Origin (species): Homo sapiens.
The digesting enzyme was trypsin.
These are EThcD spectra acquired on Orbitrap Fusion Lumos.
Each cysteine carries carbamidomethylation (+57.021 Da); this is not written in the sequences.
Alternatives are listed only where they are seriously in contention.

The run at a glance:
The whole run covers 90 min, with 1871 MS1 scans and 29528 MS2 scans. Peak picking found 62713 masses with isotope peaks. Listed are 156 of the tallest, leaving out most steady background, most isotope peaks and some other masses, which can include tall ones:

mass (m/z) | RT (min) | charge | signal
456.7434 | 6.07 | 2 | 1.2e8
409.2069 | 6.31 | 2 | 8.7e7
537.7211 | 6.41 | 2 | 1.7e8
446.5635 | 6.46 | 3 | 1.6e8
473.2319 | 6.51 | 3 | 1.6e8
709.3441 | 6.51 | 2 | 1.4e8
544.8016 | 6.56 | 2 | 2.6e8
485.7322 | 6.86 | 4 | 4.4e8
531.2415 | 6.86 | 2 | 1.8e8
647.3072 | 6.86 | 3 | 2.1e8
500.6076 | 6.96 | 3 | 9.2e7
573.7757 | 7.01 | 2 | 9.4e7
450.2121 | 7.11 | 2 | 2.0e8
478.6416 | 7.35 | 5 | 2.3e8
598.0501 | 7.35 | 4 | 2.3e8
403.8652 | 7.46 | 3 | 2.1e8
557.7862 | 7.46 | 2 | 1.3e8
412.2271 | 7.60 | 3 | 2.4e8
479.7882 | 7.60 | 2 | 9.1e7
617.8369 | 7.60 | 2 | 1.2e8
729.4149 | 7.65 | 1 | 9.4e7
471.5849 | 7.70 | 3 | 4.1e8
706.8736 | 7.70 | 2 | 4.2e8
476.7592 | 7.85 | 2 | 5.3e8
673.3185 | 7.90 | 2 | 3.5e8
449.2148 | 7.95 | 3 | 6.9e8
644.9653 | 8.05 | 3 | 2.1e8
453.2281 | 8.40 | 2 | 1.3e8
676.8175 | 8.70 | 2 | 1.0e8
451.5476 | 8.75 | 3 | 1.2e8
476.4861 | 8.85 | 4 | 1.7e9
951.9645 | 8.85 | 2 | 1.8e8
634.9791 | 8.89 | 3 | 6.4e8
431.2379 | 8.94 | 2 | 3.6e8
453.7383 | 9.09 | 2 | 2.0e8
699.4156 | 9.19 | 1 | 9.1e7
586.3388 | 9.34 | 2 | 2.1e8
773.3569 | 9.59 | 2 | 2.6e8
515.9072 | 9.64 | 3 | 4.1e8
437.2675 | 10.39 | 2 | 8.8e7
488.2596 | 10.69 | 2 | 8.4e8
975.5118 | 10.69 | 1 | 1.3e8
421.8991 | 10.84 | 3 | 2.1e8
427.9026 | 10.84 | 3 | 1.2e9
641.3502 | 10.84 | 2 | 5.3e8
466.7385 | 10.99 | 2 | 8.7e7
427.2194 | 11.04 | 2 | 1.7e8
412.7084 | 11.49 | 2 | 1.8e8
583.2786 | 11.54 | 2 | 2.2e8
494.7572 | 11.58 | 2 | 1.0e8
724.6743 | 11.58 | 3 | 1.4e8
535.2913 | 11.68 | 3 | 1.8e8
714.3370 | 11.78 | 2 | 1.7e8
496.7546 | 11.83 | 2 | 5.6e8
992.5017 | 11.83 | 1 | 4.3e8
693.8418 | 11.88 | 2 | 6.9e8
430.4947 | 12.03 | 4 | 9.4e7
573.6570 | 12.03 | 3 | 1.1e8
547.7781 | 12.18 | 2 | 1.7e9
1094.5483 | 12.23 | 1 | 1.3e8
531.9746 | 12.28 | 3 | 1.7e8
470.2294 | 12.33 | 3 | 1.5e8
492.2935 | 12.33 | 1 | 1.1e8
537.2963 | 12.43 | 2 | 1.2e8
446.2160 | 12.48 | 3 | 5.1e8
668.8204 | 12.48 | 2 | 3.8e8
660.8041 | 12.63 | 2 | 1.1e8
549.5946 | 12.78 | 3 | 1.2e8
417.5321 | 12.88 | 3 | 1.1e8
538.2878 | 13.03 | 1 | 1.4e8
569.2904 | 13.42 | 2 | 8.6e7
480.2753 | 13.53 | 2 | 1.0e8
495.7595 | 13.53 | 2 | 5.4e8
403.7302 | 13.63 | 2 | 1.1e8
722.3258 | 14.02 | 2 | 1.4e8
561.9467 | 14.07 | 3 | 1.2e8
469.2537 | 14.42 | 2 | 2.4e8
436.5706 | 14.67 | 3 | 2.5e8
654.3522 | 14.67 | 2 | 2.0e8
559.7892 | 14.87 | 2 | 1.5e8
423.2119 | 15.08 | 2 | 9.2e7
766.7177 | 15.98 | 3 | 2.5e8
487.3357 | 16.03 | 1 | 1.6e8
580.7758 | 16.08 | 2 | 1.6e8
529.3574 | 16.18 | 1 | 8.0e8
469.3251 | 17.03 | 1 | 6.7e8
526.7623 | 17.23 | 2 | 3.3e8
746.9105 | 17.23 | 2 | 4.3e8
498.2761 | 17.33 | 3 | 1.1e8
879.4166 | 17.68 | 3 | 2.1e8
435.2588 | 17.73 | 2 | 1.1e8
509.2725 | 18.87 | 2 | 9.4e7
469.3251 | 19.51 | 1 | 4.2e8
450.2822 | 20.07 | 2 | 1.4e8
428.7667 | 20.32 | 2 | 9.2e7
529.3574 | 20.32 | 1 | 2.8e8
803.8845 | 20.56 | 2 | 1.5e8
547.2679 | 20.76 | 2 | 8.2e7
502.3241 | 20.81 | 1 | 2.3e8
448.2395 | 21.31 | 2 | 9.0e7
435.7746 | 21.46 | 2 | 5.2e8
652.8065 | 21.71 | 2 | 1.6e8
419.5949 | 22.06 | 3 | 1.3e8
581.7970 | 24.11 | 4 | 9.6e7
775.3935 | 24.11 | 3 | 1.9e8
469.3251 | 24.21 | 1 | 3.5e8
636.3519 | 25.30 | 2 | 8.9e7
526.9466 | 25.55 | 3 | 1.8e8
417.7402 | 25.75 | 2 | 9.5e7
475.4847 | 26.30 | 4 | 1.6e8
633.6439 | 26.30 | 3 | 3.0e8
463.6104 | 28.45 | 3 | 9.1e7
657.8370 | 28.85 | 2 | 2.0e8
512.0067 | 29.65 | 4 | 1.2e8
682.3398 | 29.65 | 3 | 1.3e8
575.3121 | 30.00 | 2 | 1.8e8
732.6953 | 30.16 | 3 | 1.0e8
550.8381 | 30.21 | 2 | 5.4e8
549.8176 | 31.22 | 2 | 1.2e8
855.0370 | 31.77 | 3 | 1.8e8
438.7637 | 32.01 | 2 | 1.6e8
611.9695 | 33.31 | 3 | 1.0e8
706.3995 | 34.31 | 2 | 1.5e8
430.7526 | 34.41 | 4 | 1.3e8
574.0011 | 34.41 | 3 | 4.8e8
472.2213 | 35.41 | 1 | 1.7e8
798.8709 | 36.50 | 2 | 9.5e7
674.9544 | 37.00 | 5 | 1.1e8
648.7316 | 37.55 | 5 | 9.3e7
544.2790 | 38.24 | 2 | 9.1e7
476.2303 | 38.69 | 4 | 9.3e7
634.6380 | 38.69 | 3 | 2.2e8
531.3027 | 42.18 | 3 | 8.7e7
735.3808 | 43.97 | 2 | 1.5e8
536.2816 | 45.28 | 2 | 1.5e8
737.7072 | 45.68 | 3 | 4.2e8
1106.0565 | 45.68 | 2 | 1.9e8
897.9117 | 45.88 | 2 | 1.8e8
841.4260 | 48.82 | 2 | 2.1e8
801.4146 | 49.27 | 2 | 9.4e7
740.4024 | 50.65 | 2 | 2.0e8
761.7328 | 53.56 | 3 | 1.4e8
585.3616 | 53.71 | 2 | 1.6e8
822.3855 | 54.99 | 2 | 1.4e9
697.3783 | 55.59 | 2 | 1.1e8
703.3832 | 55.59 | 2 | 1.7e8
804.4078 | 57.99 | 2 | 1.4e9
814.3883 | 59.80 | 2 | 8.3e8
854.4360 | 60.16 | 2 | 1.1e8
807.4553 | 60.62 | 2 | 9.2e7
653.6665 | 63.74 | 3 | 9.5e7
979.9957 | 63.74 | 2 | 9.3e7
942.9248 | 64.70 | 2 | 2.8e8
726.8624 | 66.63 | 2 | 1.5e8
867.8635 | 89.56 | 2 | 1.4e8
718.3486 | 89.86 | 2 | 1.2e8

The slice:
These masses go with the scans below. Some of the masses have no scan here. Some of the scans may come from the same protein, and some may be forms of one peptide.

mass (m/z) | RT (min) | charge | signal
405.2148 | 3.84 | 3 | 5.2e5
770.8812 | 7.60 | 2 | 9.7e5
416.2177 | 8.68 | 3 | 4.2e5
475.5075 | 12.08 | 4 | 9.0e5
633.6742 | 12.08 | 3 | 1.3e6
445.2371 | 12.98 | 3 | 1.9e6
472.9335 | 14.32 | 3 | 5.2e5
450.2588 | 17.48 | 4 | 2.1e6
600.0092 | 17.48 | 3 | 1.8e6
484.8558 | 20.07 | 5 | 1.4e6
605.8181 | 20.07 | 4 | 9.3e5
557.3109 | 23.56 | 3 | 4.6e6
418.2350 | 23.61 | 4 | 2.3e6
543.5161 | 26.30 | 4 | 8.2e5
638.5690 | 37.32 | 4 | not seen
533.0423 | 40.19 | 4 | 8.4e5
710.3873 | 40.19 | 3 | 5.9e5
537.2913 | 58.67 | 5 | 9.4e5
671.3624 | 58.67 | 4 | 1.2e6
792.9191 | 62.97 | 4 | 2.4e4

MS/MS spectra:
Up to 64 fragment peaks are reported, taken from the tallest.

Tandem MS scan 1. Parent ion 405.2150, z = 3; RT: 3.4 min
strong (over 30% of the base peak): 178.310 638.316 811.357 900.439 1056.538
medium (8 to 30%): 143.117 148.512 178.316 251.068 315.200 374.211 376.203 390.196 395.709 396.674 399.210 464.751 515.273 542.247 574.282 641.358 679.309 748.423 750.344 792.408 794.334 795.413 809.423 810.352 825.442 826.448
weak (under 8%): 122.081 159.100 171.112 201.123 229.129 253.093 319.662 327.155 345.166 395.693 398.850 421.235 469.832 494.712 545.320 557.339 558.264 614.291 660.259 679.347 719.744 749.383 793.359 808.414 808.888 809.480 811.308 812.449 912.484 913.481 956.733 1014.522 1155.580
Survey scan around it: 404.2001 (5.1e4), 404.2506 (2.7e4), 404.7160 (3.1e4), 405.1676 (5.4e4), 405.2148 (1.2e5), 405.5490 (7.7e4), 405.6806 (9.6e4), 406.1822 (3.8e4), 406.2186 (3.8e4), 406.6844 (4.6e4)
Assignment: SPTSSPTPQRR
Probability correct: 99%
Other contenders: -
Source protein: Dynamin-1 (DNM1, Q05193)
Ions assigned:
c10: 1056.538
c9: 900.439
c6: 574.282
z5: 641.358
y9²⁺: 515.273
y8²⁺: 464.751
z7+H: 826.448
c4: 390.196
z7: 825.442
prec-H2O³⁺: 399.210
y10³⁺: 376.203
z2: 315.200
y7²⁺: 421.235
z8+H: 913.481
z1: 159.100

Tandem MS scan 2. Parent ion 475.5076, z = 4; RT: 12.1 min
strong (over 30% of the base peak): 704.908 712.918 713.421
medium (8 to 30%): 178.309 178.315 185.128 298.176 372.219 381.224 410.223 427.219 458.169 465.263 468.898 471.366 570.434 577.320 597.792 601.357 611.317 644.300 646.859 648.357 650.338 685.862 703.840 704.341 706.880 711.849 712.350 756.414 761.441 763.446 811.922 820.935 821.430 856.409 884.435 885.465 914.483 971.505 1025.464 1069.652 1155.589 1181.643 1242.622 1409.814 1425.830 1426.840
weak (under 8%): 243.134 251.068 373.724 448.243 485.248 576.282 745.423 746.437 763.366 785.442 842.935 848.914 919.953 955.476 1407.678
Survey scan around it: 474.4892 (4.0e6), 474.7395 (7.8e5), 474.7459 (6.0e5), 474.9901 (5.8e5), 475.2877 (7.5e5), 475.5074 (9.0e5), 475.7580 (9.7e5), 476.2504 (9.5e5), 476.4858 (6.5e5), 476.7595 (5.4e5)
Assignment: IEEVLSPEGSPSKSPSKK
Probability correct: 99%
Other contenders: -
Source protein: Gamma-adducin (ADD3, Q9UEY8)
Ions assigned:
internal LSP: 298.176
z16²⁺ iso1: 821.430
c17²⁺: 885.465
c9: 971.505
internal LSPE: 427.219
y12³⁺: 410.223
c11: 1155.589
c13²⁺: 685.862
b14-NH3²⁺: 712.350
z16²⁺: 820.935
c12: 1242.622
z15²⁺: 756.414
c5: 601.357
z9²⁺: 465.263
z14²⁺: 706.880
c8: 914.483
z13²⁺: 650.338
c7: 785.442
b2: 243.134
z7+H: 746.437

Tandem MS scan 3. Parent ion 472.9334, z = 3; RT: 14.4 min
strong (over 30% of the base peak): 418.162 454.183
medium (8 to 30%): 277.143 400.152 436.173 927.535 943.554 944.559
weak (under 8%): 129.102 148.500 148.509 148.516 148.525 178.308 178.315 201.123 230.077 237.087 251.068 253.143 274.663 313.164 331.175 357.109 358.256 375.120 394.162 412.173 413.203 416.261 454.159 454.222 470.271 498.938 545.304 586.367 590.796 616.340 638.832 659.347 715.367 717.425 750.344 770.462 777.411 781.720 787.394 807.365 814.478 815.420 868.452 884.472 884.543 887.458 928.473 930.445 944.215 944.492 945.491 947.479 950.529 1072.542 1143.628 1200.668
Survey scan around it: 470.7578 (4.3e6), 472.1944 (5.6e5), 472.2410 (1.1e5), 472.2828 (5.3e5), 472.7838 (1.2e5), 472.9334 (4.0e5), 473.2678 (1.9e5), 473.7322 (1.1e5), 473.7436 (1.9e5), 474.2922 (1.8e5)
Assignment: KELGTAGLYLHSK
Probability correct: 90%
Other contenders: -
Source protein: Isoform 3 of Microtubule-associated protein 4 (MAP4, P27816-3)
Ions assigned:
z11: 1143.628
c9: 950.529
c11: 1200.668
y1-H2O: 129.102

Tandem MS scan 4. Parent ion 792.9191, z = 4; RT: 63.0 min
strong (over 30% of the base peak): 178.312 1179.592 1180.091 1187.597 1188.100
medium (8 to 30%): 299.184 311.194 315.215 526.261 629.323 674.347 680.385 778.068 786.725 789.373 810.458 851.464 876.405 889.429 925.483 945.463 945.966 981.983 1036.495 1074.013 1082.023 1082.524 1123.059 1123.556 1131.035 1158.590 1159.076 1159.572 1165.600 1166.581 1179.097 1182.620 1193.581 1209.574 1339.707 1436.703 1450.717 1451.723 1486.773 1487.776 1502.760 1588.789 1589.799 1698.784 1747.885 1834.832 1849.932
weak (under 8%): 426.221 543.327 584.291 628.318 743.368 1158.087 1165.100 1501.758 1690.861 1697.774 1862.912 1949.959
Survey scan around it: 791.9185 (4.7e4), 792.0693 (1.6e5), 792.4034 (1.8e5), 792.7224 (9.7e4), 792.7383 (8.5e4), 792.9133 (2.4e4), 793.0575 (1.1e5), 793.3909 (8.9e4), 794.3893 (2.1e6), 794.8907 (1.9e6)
Assignment: no reliable match

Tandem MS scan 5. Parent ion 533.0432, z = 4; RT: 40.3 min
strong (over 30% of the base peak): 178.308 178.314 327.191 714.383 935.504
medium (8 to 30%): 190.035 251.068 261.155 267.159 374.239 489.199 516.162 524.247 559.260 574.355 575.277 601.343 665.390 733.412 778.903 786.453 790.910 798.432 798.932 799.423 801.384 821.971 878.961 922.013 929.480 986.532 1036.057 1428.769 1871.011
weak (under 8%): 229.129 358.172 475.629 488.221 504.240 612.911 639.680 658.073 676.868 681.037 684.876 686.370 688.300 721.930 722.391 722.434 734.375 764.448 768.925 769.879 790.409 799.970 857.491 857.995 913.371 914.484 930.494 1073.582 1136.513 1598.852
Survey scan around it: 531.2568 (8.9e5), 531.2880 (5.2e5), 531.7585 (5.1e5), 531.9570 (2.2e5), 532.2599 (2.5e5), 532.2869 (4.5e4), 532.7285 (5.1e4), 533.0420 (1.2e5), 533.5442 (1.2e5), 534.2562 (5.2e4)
Assignment: KDLSLEEIQKKLEAAEER
Probability correct: 99%
Other contenders: -
Source protein: Stathmin (STMN1, P16949) (or a close relative)
Ions assigned:
z12²⁺: 714.383
z16²⁺: 935.504
c17²⁺: 986.532
c13²⁺: 786.453
c14²⁺: 821.971
z5: 559.260
y5: 575.277
c5: 574.355
z13²⁺: 778.903
z8: 929.480
z15²⁺: 878.961
c10²⁺: 601.343
c11²⁺: 665.390
z7: 801.384
z12+H: 1428.769
c2: 261.155
c3: 374.239
c16²⁺: 922.013
z16+H: 1871.011
c12²⁺ iso1: 722.434
c15²⁺ iso1: 857.995
z6: 688.300
c12²⁺: 721.930
b6: 686.370
y4: 504.240
z4: 488.221
y12²⁺: 722.391
c15²⁺: 857.491

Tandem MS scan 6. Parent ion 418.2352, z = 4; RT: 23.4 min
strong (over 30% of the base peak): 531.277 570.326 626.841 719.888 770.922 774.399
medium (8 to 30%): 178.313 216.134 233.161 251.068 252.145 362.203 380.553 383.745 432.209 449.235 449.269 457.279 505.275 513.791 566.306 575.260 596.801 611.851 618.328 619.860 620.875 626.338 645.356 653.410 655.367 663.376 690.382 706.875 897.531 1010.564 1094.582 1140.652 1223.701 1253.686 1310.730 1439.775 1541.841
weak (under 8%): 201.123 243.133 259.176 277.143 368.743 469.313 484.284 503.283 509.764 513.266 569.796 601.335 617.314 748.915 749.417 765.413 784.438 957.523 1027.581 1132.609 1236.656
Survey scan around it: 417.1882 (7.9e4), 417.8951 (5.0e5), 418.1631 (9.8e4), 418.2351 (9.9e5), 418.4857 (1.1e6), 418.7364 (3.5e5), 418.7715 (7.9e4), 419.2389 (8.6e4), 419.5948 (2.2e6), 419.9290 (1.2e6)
Assignment: SKESVPEFPLSPPKK
Probability correct: 99%
Other contenders: -
Source protein: Stathmin (STMN1, P16949)
Ions assigned:
y10²⁺: 570.326
b5: 531.277
c14²⁺: 770.922
c7: 774.399
z13²⁺: 719.888
y10³⁺: 380.553
c4: 449.235
c3: 362.203
z11²⁺: 611.851
z12²⁺: 655.367
z8: 897.531
c10²⁺: 566.306
c6: 645.356
y11²⁺: 619.860
z13+H: 1439.775
z12+H: 1310.730
c13²⁺: 706.875
c2: 233.161
y8²⁺: 457.279
z8²⁺: 449.269
z11+H: 1223.701
b2: 216.134
z9²⁺: 513.791
y12²⁺: 663.376
z6: 653.410
y7²⁺: 383.745
b4: 432.209
y4: 469.313
b5-H2O: 513.266
z9+H: 1027.581
internal LS: 201.123
c9²⁺: 509.764
a5: 503.283

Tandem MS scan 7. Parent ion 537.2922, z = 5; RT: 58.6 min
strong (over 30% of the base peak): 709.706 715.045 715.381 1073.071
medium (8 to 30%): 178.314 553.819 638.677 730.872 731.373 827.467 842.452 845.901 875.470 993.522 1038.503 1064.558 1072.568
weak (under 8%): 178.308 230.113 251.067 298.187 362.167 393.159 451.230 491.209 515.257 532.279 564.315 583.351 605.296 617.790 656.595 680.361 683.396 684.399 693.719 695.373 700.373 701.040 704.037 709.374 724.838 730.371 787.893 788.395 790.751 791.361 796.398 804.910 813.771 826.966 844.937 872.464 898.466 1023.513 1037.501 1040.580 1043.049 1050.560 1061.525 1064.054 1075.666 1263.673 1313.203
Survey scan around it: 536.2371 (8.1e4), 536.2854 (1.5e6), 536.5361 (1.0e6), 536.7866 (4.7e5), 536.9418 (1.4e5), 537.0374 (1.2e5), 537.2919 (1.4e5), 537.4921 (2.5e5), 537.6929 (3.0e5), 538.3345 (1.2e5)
Assignment: LDLMDEGTDARDVLENKLLPLRR
Probability correct: 90%
Other contenders: -
Source protein: Dynamin-1 (DNM1, Q05193) (or a close relative)
Ions assigned:
c22³⁺: 842.452
c15²⁺: 845.901
c18²⁺: 1023.513
c5: 605.296
c7: 791.361
z18³⁺: 693.719
c13²⁺: 724.838
c11²⁺: 617.790

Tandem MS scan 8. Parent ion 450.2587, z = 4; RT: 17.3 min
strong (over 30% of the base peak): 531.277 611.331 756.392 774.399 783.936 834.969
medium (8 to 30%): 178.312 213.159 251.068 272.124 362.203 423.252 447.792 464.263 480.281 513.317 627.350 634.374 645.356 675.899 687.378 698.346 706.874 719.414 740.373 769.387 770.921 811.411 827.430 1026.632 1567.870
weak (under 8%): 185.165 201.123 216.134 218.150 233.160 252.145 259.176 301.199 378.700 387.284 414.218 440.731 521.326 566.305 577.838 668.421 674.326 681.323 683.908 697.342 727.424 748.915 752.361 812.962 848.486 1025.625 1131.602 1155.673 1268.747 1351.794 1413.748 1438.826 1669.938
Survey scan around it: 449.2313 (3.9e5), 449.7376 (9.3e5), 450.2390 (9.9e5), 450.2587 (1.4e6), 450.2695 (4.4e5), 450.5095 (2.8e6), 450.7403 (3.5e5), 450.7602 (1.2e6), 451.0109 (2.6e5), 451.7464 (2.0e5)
Relative to scan 6, the neutral mass is about 128.09 Da heavier. Recurring here: scan 6's b5, c2, c3, c6, c7, c10²⁺, c13²⁺ and c14²⁺. Moved by the same mass, divided by the ion's charge: that scan's y7²⁺ to 447.792 (y8²⁺ here), y8²⁺ to 521.326 (y9²⁺ here), y10²⁺ to 634.374 (y11²⁺ here), y10³⁺ to 423.252 (y11³⁺ here), y11²⁺ to 683.908 (y12²⁺ here).
Assignment: SKESVPEFPLSPPKKK
Probability correct: 99%
Other contenders: -
Source protein: Stathmin (STMN1, P16949)
Ions assigned:
c7: 774.399
c15²⁺: 834.969
z14²⁺: 783.936
b5: 531.277
y11²⁺: 634.374
z9²⁺: 513.317
y11³⁺: 423.252
z13²⁺: 719.414
z9+H: 1026.632
c14²⁺: 770.921
c13²⁺: 706.874
c3: 362.203
y8²⁺: 447.792
z14+H: 1567.870
z12²⁺: 675.899
c6: 645.356
z9: 1025.625
z13+H: 1438.826
z10²⁺: 577.838
y9²⁺: 521.326
c2: 233.160
z6: 668.421
z3: 387.284
b2: 216.134
c10: 1131.602
y13²⁺: 727.424
internal LS: 201.123
y12²⁺: 683.908
z12+H: 1351.794
c10²⁺: 566.305
z10+H: 1155.673

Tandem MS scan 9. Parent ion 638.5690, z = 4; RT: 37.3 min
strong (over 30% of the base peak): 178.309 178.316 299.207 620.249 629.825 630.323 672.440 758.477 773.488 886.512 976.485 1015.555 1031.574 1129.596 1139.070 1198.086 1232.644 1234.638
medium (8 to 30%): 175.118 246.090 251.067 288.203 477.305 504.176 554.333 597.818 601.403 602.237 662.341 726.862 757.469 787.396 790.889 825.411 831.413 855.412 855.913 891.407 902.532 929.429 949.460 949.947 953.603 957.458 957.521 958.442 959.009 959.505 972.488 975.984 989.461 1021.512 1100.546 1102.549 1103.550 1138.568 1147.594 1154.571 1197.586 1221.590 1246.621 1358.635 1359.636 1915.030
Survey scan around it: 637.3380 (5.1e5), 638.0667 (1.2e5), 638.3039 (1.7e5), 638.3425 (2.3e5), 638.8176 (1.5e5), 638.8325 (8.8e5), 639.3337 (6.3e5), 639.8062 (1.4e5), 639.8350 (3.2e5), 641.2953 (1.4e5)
Assignment: MQAYQDIKAKEEQELQDIQSR
Probability correct: 99%
Other contenders: -
Source protein: Isoform 4 of Neuronal membrane glycoprotein M6-b (GPM6B, Q13491-4)
Ions assigned:
c16²⁺ iso1: 976.485
z19²⁺ iso1: 1139.070
c20²⁺ iso1: 1198.086
y13²⁺: 787.396
z19²⁺: 1138.568
c16²⁺: 975.984
c14²⁺ iso1: 855.913
c20²⁺: 1197.586
y18-NH3²⁺: 1102.549
c12²⁺: 726.862
c11²⁺: 662.341
c10²⁺: 597.818
z11+H: 1359.636
y1: 175.118
c13²⁺: 790.889
z17²⁺: 1021.512
z11: 1358.635
z8: 972.488
c14²⁺: 855.412
z9: 1100.546

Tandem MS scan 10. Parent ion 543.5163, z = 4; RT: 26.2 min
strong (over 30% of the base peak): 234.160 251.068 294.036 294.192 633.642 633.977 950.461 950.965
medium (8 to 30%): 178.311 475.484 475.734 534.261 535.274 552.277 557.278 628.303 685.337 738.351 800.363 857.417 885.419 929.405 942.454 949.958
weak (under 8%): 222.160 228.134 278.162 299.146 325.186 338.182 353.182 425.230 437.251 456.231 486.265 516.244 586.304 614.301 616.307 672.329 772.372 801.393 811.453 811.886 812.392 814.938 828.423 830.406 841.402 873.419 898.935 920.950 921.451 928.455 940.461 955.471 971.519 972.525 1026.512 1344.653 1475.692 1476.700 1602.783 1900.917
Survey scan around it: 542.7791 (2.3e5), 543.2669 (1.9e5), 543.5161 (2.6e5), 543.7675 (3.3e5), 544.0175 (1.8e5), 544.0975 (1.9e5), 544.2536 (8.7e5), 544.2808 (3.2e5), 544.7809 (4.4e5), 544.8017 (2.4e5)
Assignment: RIPSEEASQMDLLDGPGAER
Probability correct: 45%
Other contenders: -
Source protein: ALK tyrosine kinase receptor (ALK, Q9UM73), if the peptide is right
Ions assigned:
b17²⁺: 898.935
c15²⁺: 830.406
z10: 1026.512
y6: 586.304
b4-NH3: 437.251
c14: 1602.783
z9²⁺: 456.231

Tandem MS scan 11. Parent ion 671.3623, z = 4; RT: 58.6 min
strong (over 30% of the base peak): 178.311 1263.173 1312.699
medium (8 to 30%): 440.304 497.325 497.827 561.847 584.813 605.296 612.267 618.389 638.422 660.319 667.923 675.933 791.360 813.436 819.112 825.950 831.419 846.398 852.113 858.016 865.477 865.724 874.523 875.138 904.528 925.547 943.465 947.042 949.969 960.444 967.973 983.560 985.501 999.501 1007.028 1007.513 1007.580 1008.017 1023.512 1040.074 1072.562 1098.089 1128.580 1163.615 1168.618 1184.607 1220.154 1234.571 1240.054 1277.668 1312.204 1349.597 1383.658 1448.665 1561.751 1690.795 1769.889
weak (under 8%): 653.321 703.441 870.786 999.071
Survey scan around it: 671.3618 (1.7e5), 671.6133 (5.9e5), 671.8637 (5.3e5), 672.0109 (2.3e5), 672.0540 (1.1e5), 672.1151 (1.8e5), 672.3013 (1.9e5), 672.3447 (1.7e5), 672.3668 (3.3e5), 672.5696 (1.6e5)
Same neutral mass as scan 7, at another charge and at about the same time. The peaks in common include scan 7's c5, c7 and c18²⁺.
Assignment: LDLMDEGTDARDVLENKLLPLRR
Probability correct: 99%
Other contenders: -
Source protein: Dynamin-1 (DNM1, Q05193) (or a close relative)
Ions assigned:
c22²⁺: 1263.173
c7: 791.360
c18²⁺: 1023.512
z16²⁺: 947.042
z21³⁺: 813.436
z9²⁺: 561.847
c14: 1561.751
z18²⁺: 1040.074
c5: 605.296
y17²⁺: 983.560
c11: 1234.571
c13: 1448.665
c15: 1690.795
z11²⁺: 667.923
z10²⁺: 618.389
z5: 638.422
c12: 1349.597
c20²⁺: 1128.580
z8²⁺ iso1: 497.827
z7²⁺: 440.304
z8²⁺: 497.325
y15²⁺: 904.528
y11²⁺: 675.933

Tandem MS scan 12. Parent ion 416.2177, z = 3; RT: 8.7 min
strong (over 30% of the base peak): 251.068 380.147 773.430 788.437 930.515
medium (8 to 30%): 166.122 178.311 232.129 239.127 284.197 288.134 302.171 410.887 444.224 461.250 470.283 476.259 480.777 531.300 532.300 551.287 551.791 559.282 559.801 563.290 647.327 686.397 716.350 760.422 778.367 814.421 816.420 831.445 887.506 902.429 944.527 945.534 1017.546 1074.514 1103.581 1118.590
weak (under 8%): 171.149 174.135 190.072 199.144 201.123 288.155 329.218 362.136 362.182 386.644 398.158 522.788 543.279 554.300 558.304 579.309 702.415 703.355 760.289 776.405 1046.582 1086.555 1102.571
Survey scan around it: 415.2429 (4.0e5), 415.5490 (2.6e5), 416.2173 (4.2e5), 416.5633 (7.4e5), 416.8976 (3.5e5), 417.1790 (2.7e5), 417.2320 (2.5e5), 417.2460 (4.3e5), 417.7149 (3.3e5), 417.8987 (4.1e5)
Assignment: RAPQMDWSKK
Probability correct: 90%
Other contenders: -
Source protein: Na(+)/H(+) exchange regulatory cofactor NHE-RF1 (NHERF1, O14745)
Ions assigned:
c7: 902.429
z5: 647.327
c6: 716.350
z9: 1074.514
c9²⁺: 559.282
z4: 532.300
c4: 470.283
z6: 778.367
c1: 174.135

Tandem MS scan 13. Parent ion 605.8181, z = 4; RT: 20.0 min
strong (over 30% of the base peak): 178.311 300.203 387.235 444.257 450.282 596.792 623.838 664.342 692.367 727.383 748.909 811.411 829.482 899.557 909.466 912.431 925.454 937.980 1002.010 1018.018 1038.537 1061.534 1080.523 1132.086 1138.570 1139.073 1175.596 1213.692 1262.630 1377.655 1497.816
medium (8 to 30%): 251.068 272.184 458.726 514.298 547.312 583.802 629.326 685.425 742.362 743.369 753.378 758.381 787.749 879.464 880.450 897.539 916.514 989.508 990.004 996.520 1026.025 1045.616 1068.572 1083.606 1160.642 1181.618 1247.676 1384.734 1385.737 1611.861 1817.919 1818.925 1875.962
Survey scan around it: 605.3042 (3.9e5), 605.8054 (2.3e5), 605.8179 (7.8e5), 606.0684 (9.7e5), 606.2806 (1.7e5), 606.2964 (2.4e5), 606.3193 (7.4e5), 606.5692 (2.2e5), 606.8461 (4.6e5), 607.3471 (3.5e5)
Assignment: KGPSGYGFNLHSDKSKPGQFIR
Probability correct: 99%
Other contenders: -
Source protein: Na(+)/H(+) exchange regulatory cofactor NHE-RF1 (NHERF1, O14745)
Ions assigned:
c4: 387.235
c9: 925.454
c19²⁺: 1002.010
c10: 1038.537
z18²⁺: 1018.018
c18²⁺: 937.980
z21²⁺ iso1: 1139.073
c8: 811.411
c21²⁺: 1132.086
z19²⁺: 1061.534
c11: 1175.596
c12: 1262.630
z7: 829.482
z12²⁺: 692.367
z13²⁺: 748.909
z11²⁺: 623.838
z21²⁺: 1138.570
c3: 300.203
c7: 664.342
c13: 1377.655
z13+H: 1497.816
c17²⁺: 909.466
c5: 444.257
z17²⁺ iso1: 990.004
z12+H iso1: 1385.737
z15²⁺: 879.464
z10+H: 1160.642
c14²⁺: 753.378
z4: 547.312
z12+H: 1384.734
z2: 272.184
c17 iso1: 1818.925
z17²⁺: 989.508
z11+H: 1247.676
z9+H: 1045.616
z8: 916.514
z14+H: 1611.861
c17: 1817.919
y18²⁺: 1026.025

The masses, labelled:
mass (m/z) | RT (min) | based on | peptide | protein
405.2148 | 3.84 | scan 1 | SPTSSPTPQRR | DNM1
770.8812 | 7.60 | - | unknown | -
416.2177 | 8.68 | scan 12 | RAPQMDWSKK | NHERF1
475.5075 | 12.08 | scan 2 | IEEVLSPEGSPSKSPSKK | ADD3
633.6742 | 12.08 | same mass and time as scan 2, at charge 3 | IEEVLSPEGSPSKSPSKK | ADD3
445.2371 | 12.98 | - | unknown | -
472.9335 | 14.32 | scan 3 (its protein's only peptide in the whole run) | KELGTAGLYLHSK | MAP4 (rests on one peptide)
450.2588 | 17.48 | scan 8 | SKESVPEFPLSPPKKK | STMN1
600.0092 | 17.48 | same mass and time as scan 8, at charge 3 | SKESVPEFPLSPPKKK | STMN1
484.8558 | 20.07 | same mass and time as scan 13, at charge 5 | KGPSGYGFNLHSDKSKPGQFIR | NHERF1
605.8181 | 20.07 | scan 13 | KGPSGYGFNLHSDKSKPGQFIR | NHERF1
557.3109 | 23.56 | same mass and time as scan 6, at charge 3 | SKESVPEFPLSPPKK | STMN1
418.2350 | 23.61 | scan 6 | SKESVPEFPLSPPKK | STMN1
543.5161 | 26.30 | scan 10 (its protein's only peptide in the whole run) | RIPSEEASQMDLLDGPGAER (only a guess) | ALK, if the peptide is right (rests on one peptide)
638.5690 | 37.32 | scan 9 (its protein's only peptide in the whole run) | MQAYQDIKAKEEQELQDIQSR | GPM6B (rests on one peptide)
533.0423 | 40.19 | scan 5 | KDLSLEEIQKKLEAAEER | STMN1 (or a close relative)
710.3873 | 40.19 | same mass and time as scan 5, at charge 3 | KDLSLEEIQKKLEAAEER | STMN1 (or a close relative)
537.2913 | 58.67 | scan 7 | LDLMDEGTDARDVLENKLLPLRR | DNM1 (or a close relative)
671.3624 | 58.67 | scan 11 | LDLMDEGTDARDVLENKLLPLRR | DNM1 (or a close relative)
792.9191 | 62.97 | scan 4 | unknown | -

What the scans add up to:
- Scans 1, 7 and 11: 2 peptides of Dynamin-1 (DNM1, Q05193). These scans cover residues 207-229 and 774-784 of its 864 residues. 1 of the peptides could also come from a close relative.
- Scans 5, 6 and 8: 3 peptides of Stathmin (STMN1, P16949). These scans cover residues 28-60 of its 149 residues. 1 of the peptides could also come from a close relative.
- Scans 12 and 13: 2 peptides of Na(+)/H(+) exchange regulatory cofactor NHE-RF1 (NHERF1, O14745). These scans cover residues 159-180 and 342-351 of its 358 residues.